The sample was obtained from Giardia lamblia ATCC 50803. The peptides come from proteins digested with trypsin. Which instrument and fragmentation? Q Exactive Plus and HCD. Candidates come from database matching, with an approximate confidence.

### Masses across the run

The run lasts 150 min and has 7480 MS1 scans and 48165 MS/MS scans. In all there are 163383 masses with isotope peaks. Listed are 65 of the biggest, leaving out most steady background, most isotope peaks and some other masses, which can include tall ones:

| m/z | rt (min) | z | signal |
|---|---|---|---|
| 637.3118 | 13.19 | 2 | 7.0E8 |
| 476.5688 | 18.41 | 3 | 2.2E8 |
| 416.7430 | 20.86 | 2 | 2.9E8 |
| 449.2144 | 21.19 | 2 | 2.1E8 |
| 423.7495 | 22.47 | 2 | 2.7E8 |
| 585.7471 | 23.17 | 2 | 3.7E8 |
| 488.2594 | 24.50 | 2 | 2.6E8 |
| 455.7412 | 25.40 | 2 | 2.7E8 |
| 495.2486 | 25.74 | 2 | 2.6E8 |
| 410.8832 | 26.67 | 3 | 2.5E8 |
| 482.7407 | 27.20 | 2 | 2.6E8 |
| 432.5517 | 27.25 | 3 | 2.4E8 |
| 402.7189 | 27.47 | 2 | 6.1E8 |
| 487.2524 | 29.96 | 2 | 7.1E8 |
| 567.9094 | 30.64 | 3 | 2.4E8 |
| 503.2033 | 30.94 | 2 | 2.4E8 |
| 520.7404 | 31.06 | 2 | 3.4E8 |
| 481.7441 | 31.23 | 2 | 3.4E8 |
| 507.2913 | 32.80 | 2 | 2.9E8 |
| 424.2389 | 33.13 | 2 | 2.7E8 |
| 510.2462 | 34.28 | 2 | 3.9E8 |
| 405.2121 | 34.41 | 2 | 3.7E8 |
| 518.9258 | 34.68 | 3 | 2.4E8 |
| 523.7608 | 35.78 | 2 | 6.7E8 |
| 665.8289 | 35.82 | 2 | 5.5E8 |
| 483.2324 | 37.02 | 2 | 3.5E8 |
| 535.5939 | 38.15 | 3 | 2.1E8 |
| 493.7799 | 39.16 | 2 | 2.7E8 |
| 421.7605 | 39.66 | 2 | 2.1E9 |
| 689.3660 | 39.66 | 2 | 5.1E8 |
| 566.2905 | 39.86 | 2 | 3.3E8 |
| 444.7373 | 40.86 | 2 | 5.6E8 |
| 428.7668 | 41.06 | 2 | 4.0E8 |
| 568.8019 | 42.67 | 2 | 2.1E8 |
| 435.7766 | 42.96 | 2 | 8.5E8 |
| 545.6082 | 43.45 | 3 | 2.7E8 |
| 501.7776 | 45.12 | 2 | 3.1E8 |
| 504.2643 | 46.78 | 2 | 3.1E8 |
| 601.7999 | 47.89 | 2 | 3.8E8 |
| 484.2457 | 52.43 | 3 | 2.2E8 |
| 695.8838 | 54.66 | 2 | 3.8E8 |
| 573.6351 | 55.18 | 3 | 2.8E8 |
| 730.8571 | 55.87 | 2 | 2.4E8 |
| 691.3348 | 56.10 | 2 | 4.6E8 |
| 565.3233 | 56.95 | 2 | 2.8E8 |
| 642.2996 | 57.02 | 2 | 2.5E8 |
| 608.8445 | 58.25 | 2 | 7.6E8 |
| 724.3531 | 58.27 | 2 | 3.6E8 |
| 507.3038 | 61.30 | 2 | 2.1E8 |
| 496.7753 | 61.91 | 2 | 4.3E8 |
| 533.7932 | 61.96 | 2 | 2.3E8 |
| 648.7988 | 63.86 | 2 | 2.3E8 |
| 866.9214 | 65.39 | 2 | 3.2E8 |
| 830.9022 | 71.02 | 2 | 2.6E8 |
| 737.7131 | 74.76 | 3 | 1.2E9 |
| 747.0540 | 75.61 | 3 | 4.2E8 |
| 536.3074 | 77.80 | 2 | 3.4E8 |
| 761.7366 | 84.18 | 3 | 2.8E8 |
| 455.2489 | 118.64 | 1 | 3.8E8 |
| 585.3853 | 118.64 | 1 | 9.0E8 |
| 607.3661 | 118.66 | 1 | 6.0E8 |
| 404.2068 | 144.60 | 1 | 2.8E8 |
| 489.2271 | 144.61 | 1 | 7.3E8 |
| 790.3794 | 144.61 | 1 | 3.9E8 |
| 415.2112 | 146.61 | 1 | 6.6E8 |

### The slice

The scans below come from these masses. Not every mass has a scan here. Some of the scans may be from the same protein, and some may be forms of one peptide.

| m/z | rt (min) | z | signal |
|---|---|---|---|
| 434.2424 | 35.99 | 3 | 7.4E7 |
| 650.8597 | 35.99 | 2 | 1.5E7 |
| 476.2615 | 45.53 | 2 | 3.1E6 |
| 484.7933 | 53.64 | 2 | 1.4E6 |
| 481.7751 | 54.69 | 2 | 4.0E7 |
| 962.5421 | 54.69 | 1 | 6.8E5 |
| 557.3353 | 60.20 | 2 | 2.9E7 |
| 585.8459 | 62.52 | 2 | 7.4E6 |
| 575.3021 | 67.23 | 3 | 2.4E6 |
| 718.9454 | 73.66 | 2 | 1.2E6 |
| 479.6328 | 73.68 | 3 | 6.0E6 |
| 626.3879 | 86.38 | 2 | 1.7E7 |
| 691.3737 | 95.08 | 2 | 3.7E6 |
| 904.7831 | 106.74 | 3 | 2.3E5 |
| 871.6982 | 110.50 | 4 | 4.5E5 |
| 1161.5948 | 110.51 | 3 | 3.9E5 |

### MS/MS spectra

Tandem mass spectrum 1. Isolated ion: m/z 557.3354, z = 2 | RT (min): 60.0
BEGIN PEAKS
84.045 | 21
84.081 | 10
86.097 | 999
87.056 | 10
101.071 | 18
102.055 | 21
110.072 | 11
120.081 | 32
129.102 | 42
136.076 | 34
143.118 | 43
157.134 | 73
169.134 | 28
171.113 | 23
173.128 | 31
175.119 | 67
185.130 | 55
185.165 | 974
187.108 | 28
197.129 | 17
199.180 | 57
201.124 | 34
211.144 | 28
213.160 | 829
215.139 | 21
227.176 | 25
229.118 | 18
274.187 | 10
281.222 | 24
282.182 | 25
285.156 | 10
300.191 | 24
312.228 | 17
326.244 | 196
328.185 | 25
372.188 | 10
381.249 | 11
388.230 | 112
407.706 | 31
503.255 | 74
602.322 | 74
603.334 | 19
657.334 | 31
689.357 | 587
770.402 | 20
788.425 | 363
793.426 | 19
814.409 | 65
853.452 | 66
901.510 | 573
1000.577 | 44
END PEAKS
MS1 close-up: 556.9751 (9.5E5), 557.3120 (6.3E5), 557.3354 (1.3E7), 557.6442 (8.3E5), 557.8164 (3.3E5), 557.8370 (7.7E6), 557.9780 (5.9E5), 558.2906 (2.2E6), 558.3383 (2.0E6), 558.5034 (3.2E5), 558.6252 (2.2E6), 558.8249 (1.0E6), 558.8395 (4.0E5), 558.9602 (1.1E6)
Explained peaks:
imm. L/I	86.10
imm. N	87.06
y1	175.12
a2	185.17
internal VS	187.11
b2	213.16
y2	274.19
internal LVS-H2O	282.18
internal LVS	300.19
internal VLV	312.23
b3	326.24
y3	388.23
y4	503.26
y5	602.32
y6	689.36
y7	788.43
y8	901.51
y9	1000.58
Candidate: IVLVSVDNVR
Est. probability: 99%
Source protein: 60S acidic ribosomal protein P0 (GL50803_0017054, A8BNT0)

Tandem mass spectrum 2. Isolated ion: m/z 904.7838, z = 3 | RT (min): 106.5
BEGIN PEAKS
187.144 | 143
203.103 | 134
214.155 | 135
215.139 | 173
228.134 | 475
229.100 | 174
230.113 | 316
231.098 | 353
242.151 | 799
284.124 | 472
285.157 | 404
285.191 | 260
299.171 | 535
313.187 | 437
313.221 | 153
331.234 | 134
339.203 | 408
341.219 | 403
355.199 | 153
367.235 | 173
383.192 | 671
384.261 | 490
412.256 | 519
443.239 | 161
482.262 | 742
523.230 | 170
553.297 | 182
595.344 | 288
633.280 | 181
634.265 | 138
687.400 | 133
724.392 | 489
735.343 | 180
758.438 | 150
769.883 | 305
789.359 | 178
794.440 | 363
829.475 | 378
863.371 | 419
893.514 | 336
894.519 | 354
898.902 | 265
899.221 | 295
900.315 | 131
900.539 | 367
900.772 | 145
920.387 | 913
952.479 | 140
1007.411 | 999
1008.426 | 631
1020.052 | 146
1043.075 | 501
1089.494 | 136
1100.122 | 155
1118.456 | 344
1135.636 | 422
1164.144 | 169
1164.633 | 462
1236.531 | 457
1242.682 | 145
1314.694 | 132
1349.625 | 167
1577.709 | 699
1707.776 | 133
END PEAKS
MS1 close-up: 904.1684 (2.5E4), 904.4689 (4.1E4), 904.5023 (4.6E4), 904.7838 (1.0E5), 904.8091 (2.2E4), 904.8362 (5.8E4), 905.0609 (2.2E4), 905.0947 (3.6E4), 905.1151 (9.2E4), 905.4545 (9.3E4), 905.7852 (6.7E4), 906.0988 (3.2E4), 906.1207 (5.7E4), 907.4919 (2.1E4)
Explained peaks:
a3	214.16
b3	242.15
internal PAD	284.12
internal VAPA	339.20
b4	341.22
internal PADV	383.19
a5	384.26
b5	412.26
internal PADVV	482.26
y4	523.23
internal PADVVI	595.34
y5-NH3	634.27
y14^2	789.36
b9	794.44
y7	863.37
b10	893.51
b10 13C	894.52
y8	920.39
y10-NH3	1118.46
b12	1135.64
y11	1236.53
y12	1349.63
y14	1577.71
Candidate: AGIVAPADVVIEPMLTQSGPDQHGFY
Est. probability: 90%
Source protein: 60S acidic ribosomal protein P0 (GL50803_0017054, A8BNT0)

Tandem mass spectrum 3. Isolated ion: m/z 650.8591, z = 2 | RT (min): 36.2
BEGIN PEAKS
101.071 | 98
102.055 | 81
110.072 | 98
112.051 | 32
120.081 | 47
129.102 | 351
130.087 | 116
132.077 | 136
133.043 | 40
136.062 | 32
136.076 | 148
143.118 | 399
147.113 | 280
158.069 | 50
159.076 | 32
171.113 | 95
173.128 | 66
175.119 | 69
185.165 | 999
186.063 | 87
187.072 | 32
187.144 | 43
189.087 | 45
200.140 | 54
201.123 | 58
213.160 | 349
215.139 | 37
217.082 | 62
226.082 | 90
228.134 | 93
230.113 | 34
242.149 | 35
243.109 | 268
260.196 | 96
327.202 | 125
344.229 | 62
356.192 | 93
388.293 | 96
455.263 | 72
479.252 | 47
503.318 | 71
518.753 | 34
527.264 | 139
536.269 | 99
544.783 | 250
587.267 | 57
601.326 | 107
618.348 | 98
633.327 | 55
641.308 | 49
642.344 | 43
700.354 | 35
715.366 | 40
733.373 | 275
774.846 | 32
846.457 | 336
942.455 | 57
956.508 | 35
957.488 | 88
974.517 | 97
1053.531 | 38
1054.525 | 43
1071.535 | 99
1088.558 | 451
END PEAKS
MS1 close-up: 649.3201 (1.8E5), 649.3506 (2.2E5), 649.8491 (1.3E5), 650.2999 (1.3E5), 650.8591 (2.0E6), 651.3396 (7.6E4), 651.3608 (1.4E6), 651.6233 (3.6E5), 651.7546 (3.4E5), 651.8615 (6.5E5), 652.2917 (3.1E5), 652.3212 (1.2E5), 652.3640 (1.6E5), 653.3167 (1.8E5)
Explained peaks:
imm. Q	101.07
y1-H2O	129.10
y1-NH3	130.09
y1	147.11
a2	185.17
internal IN-CO	200.14
b2	213.16
internal IN	228.13
internal QL	242.15
internal NQ	243.11
y2	260.20
b3	327.20
internal INQ	356.19
y3	388.29
b4	455.26
y8-NH3^2	479.25
y4	503.32
y9-NH3^2	536.27
y9^2	544.78
y10^2	601.33
y5	618.35
prec-NH3^2	642.34
y6-H2O	715.37
y6	733.37
y7	846.46
y8-H2O	956.51
y8-NH3	957.49
y8	974.52
y9-NH3	1071.54
y9	1088.56
Candidate: VINQLDDDKLK
Est. probability: 99%
Source protein: 60S acidic ribosomal protein P0 (GL50803_0017054, A8BNT0)

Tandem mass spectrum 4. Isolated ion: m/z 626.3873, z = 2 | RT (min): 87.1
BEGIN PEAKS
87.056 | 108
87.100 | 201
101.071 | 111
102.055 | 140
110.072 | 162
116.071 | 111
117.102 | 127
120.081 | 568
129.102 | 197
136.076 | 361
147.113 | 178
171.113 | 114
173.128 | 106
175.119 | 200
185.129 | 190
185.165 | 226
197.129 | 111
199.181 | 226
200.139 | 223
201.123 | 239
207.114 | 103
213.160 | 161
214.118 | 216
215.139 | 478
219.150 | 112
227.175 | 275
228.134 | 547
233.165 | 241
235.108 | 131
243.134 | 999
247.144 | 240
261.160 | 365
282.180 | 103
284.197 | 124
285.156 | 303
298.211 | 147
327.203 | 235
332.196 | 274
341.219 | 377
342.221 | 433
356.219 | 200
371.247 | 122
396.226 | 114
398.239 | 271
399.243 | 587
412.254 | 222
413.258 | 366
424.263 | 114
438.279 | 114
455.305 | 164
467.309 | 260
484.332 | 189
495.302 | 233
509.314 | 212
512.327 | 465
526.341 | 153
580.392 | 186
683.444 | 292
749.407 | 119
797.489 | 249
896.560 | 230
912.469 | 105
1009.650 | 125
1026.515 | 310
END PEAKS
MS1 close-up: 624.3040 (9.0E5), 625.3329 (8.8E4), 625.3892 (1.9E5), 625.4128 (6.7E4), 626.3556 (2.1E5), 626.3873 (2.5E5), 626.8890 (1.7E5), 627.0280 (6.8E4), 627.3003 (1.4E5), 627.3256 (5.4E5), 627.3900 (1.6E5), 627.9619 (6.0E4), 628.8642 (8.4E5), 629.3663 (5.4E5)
Explained peaks:
imm. N	87.06
imm. E	102.06
y1-H2O	129.10
y1	147.11
a2	215.14
b2	243.13
internal IVN	327.20
internal NLI	341.22
y6^2	342.22
b3	356.22
y7^2	399.24
y6	683.44
y7	797.49
y8	896.56
y9	1009.65
Candidate: IEIVNPVNLIK
Est. probability: 99%
Source protein: 60S acidic ribosomal protein P0 (GL50803_0017054, A8BNT0)

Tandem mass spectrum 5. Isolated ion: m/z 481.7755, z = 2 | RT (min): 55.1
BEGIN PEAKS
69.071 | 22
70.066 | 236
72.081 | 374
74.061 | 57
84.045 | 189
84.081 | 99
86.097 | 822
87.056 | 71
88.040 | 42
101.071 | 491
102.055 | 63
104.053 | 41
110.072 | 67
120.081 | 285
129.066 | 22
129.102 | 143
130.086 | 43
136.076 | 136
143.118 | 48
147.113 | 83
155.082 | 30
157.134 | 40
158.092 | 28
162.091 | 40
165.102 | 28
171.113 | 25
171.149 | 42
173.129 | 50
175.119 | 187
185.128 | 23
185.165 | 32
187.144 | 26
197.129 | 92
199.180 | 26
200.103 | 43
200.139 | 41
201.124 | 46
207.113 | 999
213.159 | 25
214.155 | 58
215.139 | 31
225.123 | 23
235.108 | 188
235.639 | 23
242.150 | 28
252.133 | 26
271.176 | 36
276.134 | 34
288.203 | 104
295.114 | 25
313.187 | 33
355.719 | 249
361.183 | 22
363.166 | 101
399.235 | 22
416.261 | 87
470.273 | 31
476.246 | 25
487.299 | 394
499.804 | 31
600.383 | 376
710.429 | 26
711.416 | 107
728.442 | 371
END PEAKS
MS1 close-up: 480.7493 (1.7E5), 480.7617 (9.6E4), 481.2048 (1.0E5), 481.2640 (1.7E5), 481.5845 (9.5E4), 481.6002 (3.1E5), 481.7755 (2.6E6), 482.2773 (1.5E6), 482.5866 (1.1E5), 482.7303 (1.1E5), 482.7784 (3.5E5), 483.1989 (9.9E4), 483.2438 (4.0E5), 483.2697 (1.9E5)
Explained peaks:
imm. Q-NH3	84.05
imm. L/I	86.10
imm. Q	101.07
imm. F	120.08
internal IA-CO	157.13
y1-NH3	158.09
y1	175.12
internal IA	185.13
internal AQ	200.10
a2	207.11
internal QI-CO	214.16
b2	235.11
y4-NH3^2	235.64
internal QI	242.15
y2-NH3	271.18
internal FQ	276.13
y2	288.20
internal QIA	313.19
b3	363.17
y3-NH3	399.24
y3	416.26
y4-NH3	470.27
b4	476.25
y4	487.30
y5	600.38
y6-NH3	711.42
y6	728.44
Candidate: SFQIAQIR
Est. probability: 99%
Source protein: 60S acidic ribosomal protein P0 (GL50803_0017054, A8BNT0)

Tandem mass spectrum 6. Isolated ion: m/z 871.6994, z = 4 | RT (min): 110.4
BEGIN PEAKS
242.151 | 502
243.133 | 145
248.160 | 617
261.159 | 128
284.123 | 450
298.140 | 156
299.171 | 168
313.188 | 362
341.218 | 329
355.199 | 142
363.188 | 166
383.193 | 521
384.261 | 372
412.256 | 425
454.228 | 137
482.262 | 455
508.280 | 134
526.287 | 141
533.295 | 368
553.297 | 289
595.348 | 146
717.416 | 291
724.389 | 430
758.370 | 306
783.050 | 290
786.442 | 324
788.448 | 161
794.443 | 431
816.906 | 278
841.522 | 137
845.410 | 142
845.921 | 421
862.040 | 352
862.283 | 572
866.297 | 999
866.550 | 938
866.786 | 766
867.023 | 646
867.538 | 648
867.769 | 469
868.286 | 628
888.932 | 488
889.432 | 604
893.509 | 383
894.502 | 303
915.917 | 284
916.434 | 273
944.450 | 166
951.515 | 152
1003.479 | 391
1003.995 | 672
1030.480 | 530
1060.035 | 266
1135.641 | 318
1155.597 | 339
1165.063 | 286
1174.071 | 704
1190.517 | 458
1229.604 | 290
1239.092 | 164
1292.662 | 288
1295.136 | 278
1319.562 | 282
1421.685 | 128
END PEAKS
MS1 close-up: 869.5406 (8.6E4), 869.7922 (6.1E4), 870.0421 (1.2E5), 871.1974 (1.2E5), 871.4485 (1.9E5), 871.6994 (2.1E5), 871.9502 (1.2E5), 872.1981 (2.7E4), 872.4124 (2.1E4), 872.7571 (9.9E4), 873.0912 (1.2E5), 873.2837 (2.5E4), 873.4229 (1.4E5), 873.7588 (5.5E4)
Explained peaks:
b3	242.15
y2	248.16
internal PAD	284.12
internal AALG	313.19
b4	341.22
y3	363.19
internal PADV	383.19
a5	384.26
b5	412.26
internal PADVV	482.26
y5	533.30
internal PADVVI	595.35
y7	717.42
y22^3	783.05
y8	788.45
b9	794.44
y15^2	816.91
y16^2	845.41
y17^2	888.93
y17^2 13C	889.43
b10	893.51
y18-NH3^2	944.45
y9	951.52
y19^2	1003.48
y20^2	1060.04
b12	1135.64
y11	1155.60
y22-H2O^2	1165.06
y22^2	1174.07
y23-H2O^2	1229.60
y12	1292.66
y24^2	1295.14
Candidate: AGIVAPADVVIEPMLTQSGPDQHGFYAALGIDTK with an M+2 precursor
Est. probability: 99%
Source protein: 60S acidic ribosomal protein P0 (GL50803_0017054, A8BNT0)

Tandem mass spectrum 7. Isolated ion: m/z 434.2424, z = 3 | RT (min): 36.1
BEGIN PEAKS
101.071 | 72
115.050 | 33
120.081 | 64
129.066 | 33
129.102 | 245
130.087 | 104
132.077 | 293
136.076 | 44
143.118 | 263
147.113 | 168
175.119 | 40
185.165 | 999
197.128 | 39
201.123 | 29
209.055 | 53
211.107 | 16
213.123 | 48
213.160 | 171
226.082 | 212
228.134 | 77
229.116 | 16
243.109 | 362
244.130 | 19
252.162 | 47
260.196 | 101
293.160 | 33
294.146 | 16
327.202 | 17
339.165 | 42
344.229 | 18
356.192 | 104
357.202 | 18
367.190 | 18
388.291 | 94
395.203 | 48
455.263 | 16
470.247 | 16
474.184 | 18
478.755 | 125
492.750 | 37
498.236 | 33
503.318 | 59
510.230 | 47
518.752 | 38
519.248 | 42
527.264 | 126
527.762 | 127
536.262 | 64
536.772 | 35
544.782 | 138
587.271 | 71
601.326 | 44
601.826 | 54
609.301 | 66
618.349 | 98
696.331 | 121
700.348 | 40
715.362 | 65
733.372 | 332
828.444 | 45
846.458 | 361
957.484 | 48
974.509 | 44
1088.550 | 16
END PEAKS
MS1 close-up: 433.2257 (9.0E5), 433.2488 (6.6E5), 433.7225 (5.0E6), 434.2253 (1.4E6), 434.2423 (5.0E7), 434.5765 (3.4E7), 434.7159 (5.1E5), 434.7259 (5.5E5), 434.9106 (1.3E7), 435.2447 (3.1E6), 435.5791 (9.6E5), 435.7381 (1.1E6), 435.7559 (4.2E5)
The same neutral mass as scan 3, at another charge and at about the same time. The peaks in common include scan 3's y4, y5, y6, y7, y8, y9, y9^2 and y10^2.
Explained peaks:
imm. Q	101.07
y1-H2O	129.10
y1-NH3	130.09
y1	147.11
a2	185.17
internal LD-CO	201.12
b2	213.16
internal IN	228.13
internal LD	229.12
internal NQ	243.11
internal DK	244.13
y4^2	252.16
y2	260.20
b3	327.20
internal INQ	356.19
y6^2	367.19
y3	388.29
b4	455.26
internal DDDK	474.18
y8-H2O^2	478.76
y4	503.32
y9^2	544.78
y10^2	601.33
y10^2 13C	601.83
y5	618.35
y6-H2O	715.36
y6	733.37
y7-H2O	828.44
y7	846.46
y8-NH3	957.48
y8	974.51
y9	1088.55
Candidate: VINQLDDDKLK
Est. probability: 99%
Source protein: 60S acidic ribosomal protein P0 (GL50803_0017054, A8BNT0)

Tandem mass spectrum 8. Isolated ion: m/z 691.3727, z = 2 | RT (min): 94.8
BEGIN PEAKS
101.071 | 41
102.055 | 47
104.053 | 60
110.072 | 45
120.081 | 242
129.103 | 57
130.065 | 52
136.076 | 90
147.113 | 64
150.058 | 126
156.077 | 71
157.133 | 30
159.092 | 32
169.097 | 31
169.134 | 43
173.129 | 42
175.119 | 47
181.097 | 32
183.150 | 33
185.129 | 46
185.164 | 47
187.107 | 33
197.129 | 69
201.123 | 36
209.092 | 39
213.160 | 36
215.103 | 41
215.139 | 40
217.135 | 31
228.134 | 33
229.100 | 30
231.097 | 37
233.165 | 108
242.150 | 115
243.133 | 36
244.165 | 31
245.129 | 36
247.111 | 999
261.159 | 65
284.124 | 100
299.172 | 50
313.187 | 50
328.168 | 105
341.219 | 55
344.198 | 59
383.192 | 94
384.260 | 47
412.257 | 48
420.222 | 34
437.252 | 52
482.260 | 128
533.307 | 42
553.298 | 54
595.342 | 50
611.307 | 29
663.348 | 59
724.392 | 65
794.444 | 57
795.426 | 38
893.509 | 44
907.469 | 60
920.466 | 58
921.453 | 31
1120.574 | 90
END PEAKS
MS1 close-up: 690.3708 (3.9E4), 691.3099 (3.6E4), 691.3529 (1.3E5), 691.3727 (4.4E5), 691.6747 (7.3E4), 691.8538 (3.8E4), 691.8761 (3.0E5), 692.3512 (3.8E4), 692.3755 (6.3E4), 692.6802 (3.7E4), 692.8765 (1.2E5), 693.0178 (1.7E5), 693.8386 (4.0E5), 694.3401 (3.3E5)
Compared with scan 2, the neutral mass is about 1330.60 Da lighter. The peaks in common include scan 2's b3, b4, b5, b9 and b10. Moved by the same mass: scan 2's y14 to 247.11 (y2 here).
Explained peaks:
a2	101.07
imm. E	102.06
imm. M	104.05
y1	150.06
y2-H2O	229.10
b3	242.15
y2	247.11
internal PAD	284.12
b4	341.22
internal PADV	383.19
a5	384.26
b5	412.26
internal PADVV	482.26
internal PADVVI	595.34
b9	794.44
b10	893.51
Candidate: AGIVAPADVVIEPM
Est. probability: 99%
Source protein: 60S acidic ribosomal protein P0 (GL50803_0017054, A8BNT0)

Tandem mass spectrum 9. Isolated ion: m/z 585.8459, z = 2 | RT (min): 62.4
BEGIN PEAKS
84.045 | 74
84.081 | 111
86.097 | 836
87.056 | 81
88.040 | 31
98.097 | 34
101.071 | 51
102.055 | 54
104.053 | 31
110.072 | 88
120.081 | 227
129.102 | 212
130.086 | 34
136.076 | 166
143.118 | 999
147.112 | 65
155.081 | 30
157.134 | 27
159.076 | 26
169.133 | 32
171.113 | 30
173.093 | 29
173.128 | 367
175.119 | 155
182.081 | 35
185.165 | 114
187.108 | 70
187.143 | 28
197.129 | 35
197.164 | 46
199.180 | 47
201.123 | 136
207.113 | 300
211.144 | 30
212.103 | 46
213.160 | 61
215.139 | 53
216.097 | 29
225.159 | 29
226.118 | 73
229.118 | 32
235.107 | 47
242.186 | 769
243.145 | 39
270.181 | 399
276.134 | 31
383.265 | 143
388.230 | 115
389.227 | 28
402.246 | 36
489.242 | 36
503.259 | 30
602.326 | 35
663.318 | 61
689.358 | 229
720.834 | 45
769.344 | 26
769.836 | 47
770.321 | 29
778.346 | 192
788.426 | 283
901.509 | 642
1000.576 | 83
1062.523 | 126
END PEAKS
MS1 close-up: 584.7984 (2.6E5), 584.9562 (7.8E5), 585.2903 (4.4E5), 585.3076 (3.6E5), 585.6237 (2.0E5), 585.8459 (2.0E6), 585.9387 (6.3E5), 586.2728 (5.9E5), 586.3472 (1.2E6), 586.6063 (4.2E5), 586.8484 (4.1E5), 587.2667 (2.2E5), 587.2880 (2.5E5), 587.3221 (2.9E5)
Relative to scan 1, the neutral mass is about 57.02 Da heavier. Shared peaks include that scan's y1, y3, y4, y5, y6, y7, y8 and y9. Moved by the same mass: scan 1's b2 to 270.18, b3 to 383.27.
Explained peaks:
imm. L/I	86.10
imm. N	87.06
imm. D	88.04
a1	143.12
b1	171.11
y1	175.12
internal VL-CO	185.17
internal VS	187.11
internal VL	213.16
a2	242.19
b2	270.18
b3	383.27
y3	388.23
y4	503.26
y5	602.33
y6	689.36
y7	788.43
y8	901.51
y9	1000.58
Candidate: [Carbamidomethyl]-IVLVSVDNVR
Est. probability: 85%
Not ruled out: another sequence or form, 15%
Source protein: 60S acidic ribosomal protein P0 (GL50803_0017054, A8BNT0)

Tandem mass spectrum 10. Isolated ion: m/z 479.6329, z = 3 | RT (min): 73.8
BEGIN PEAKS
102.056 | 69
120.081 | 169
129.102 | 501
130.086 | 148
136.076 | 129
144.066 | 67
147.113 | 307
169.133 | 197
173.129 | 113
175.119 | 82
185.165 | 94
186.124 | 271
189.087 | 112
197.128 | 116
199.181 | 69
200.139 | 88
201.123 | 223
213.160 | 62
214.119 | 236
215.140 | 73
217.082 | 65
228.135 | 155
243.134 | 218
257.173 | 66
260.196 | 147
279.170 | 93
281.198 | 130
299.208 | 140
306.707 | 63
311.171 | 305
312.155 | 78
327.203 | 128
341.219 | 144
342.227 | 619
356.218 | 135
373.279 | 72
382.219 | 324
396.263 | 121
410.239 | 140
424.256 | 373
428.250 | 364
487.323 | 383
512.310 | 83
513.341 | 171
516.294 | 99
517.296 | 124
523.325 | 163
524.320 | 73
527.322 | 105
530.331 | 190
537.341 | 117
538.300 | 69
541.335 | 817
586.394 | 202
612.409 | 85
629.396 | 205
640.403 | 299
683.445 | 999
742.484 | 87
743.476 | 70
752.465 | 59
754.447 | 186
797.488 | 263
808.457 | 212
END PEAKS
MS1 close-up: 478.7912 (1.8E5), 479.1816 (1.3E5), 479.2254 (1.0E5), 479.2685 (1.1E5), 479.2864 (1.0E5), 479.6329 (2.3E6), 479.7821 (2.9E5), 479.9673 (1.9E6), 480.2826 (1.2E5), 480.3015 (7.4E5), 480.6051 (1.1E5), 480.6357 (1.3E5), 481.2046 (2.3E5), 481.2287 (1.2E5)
Compared with scan 4, the neutral mass is about 185.12 Da heavier. The peaks in common include that scan's y1, y6, y6^2 and y7. Moved by the same mass: scan 4's b2 to 428.25 (b4 here), b3 to 541.34 (b5 here).
Explained peaks:
imm. E	102.06
y1-H2O	129.10
y1-NH3	130.09
y1	147.11
internal PV-CO	169.13
internal IV-CO	185.17
b2	186.12
internal PV	197.13
internal NL-CO	200.14
internal IV	213.16
internal VN	214.12
internal IE-CO	215.14
internal NL	228.14
internal IE	243.13
y2	260.20
b3-H2O	281.20
b3	299.21
internal VNP	311.17
internal IVN	327.20
internal NLI	341.22
y6^2	342.23
internal IEI	356.22
y3	373.28
b4-H2O	410.24
internal IVNP	424.26
b4	428.25
y4	487.32
a5	513.34
b5-H2O	523.33
internal PVNLI	537.34
b5	541.34
y5	586.39
a6	612.41
b6	640.40
y6	683.45
b7	754.45
y7	797.49
Candidate: GKIEIVNPVNLIK
Est. probability: 99%
Source protein: 60S acidic ribosomal protein P0 (GL50803_0017054, A8BNT0)

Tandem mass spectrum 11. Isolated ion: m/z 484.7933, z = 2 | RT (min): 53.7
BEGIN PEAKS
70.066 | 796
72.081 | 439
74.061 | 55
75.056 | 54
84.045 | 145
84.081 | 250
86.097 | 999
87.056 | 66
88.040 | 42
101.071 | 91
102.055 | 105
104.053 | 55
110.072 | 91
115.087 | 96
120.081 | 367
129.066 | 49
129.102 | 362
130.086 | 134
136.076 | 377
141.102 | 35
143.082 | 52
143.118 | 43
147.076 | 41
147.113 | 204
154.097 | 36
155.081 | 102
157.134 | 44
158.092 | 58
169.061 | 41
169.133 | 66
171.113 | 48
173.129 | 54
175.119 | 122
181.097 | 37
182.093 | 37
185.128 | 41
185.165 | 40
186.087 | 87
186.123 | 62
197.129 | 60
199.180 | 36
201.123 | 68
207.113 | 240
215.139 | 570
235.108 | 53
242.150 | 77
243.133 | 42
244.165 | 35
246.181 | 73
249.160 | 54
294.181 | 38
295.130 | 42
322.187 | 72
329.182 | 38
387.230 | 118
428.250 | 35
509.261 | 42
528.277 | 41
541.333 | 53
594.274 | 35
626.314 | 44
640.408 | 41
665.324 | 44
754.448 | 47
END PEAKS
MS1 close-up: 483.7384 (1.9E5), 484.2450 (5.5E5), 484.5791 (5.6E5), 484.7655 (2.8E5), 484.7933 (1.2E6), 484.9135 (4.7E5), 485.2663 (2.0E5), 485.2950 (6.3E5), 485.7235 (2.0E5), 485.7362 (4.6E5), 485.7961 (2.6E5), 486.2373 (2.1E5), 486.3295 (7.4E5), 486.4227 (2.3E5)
Explained peaks:
imm. P	70.07
imm. V	72.08
imm. E-H2O	84.05
imm. K-NH3	84.08
imm. L/I	86.10
imm. N	87.06
imm. E	102.06
b2	186.12
y2-H2O	197.13
y2	215.14
y3	329.18
b4	428.25
b5	541.33
b6	640.41
b7	754.45
Candidate: GKIEIVNPV
Est. probability: 35%
Not ruled out: another sequence or form, 65%
Source protein: 60S acidic ribosomal protein P0 (GL50803_0017054, A8BNT0), if the peptide is right

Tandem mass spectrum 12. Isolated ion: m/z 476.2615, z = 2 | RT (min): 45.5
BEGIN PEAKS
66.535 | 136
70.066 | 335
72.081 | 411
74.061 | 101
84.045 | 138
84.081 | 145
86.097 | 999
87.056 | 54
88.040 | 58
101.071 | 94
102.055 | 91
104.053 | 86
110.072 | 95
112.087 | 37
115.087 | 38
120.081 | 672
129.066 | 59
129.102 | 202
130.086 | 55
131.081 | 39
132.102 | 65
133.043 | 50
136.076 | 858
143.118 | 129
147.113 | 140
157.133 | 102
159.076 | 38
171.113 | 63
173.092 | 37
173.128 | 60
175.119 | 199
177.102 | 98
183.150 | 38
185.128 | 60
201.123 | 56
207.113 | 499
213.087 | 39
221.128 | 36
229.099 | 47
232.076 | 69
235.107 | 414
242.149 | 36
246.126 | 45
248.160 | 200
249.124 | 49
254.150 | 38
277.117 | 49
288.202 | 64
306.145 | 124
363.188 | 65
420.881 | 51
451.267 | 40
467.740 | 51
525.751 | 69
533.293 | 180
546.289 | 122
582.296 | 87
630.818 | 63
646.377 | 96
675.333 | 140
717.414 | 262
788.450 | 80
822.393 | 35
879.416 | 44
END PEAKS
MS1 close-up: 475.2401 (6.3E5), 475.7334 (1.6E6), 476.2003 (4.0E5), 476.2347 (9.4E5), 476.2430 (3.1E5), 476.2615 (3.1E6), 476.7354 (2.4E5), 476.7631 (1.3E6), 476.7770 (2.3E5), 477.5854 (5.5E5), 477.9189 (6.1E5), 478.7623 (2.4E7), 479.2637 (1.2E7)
Explained peaks:
imm. T	74.06
imm. K-NH3	84.08
imm. L/I	86.10
imm. D	88.04
y1-H2O	129.10
y1-NH3	130.09
imm. Y	136.08
internal LG-CO	143.12
y1	147.11
internal AL-CO	157.13
internal LG	171.11
internal AL	185.13
a2	207.11
b2	235.11
internal ALG	242.15
y2	248.16
b3	306.15
y3	363.19
y5	533.29
y6	646.38
y7	717.41
y8	788.45
Candidate: YAALGIDTK
Est. probability: 99%
Source protein: 60S acidic ribosomal protein P0 (GL50803_0017054, A8BNT0)

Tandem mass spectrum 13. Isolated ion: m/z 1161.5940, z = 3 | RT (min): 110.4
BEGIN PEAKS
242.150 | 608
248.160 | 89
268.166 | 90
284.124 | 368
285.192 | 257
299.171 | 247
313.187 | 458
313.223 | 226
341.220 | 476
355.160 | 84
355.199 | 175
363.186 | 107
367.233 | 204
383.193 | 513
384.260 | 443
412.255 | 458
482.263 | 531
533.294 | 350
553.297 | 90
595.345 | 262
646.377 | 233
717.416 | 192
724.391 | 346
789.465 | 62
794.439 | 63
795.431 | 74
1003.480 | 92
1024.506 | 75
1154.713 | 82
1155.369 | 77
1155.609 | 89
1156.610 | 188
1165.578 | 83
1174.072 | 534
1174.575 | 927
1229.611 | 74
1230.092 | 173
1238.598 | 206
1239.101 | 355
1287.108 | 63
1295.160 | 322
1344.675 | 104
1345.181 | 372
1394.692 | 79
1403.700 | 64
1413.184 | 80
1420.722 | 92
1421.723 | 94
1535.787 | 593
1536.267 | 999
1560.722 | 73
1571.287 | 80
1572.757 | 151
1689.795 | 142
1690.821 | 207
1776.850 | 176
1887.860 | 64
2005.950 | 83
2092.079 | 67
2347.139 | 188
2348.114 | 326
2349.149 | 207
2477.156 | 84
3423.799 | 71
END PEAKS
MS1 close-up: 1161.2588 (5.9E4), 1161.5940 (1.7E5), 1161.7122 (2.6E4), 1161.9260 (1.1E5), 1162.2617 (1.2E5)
Explained peaks:
b3	242.15
y2	248.16
internal VAP	268.17
internal PAD	284.12
internal AALG	313.19
a4	313.22
b4	341.22
internal APAD	355.16
y3	363.19
internal PADV	383.19
a5	384.26
b5	412.26
internal PADVV	482.26
y5	533.29
internal PADVVI	595.35
y6	646.38
y7	717.42
b9	794.44
y19^2	1003.48
y11	1155.61
y11 13C	1156.61
y22-NH3^2	1165.58
y22^2	1174.07
y22^2 13C	1174.58
y23-H2O^2	1229.61
y23-NH3^2	1230.09
y23^2	1238.60
y23^2 13C	1239.10
y25^2	1344.68
y25^2 13C	1345.18
y13-NH3	1403.70
y13	1420.72
y13 13C	1421.72
y29^2	1535.79
y30^2	1571.29
y16	1689.80
y17	1776.85
y18-NH3	1887.86
y19	2005.95
y22	2347.14
Candidate: AGIVAPADVVIEPMLTQSGPDQHGFYAALGIDTK with an M+1 precursor
Est. probability: 99%
Source protein: 60S acidic ribosomal protein P0 (GL50803_0017054, A8BNT0)

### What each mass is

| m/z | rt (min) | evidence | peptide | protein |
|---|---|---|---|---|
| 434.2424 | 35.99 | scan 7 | VINQLDDDKLK | 60S acidic ribosomal protein P0 (A8BNT0) |
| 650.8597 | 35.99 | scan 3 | VINQLDDDKLK | 60S acidic ribosomal protein P0 (A8BNT0) |
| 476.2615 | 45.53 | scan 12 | YAALGIDTK | 60S acidic ribosomal protein P0 (A8BNT0) |
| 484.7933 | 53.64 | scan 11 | GKIEIVNPV (only a guess) | 60S acidic ribosomal protein P0 (A8BNT0), if the peptide is right |
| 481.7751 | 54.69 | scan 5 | SFQIAQIR | 60S acidic ribosomal protein P0 (A8BNT0) |
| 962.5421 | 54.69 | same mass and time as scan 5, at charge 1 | SFQIAQIR | 60S acidic ribosomal protein P0 (A8BNT0) |
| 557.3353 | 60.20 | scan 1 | IVLVSVDNVR | 60S acidic ribosomal protein P0 (A8BNT0) |
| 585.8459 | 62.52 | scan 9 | [Carbamidomethyl]-IVLVSVDNVR | 60S acidic ribosomal protein P0 (A8BNT0) |
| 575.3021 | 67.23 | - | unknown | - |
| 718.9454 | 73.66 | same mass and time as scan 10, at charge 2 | GKIEIVNPVNLIK | 60S acidic ribosomal protein P0 (A8BNT0) |
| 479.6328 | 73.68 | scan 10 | GKIEIVNPVNLIK | 60S acidic ribosomal protein P0 (A8BNT0) |
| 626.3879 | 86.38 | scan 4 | IEIVNPVNLIK | 60S acidic ribosomal protein P0 (A8BNT0) |
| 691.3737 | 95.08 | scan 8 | AGIVAPADVVIEPM | 60S acidic ribosomal protein P0 (A8BNT0) |
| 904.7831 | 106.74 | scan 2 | AGIVAPADVVIEPMLTQSGPDQHGFY | 60S acidic ribosomal protein P0 (A8BNT0) |
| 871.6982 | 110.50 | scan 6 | AGIVAPADVVIEPMLTQSGPDQHGFYAALGIDTK with an M+2 precursor | 60S acidic ribosomal protein P0 (A8BNT0) |
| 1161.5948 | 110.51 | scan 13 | AGIVAPADVVIEPMLTQSGPDQHGFYAALGIDTK with an M+1 precursor | 60S acidic ribosomal protein P0 (A8BNT0) |

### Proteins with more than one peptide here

- Scans 1, 2, 3, 4, 5, 6, 7, 8, 9, 10, 12 and 13: 9 peptides of 60S acidic ribosomal protein P0 (GL50803_0017054, A8BNT0). These scans cover residues 30-47, 67-77, 114-147 and 151-163 of its 326 residues. Scan 11 may belong here too.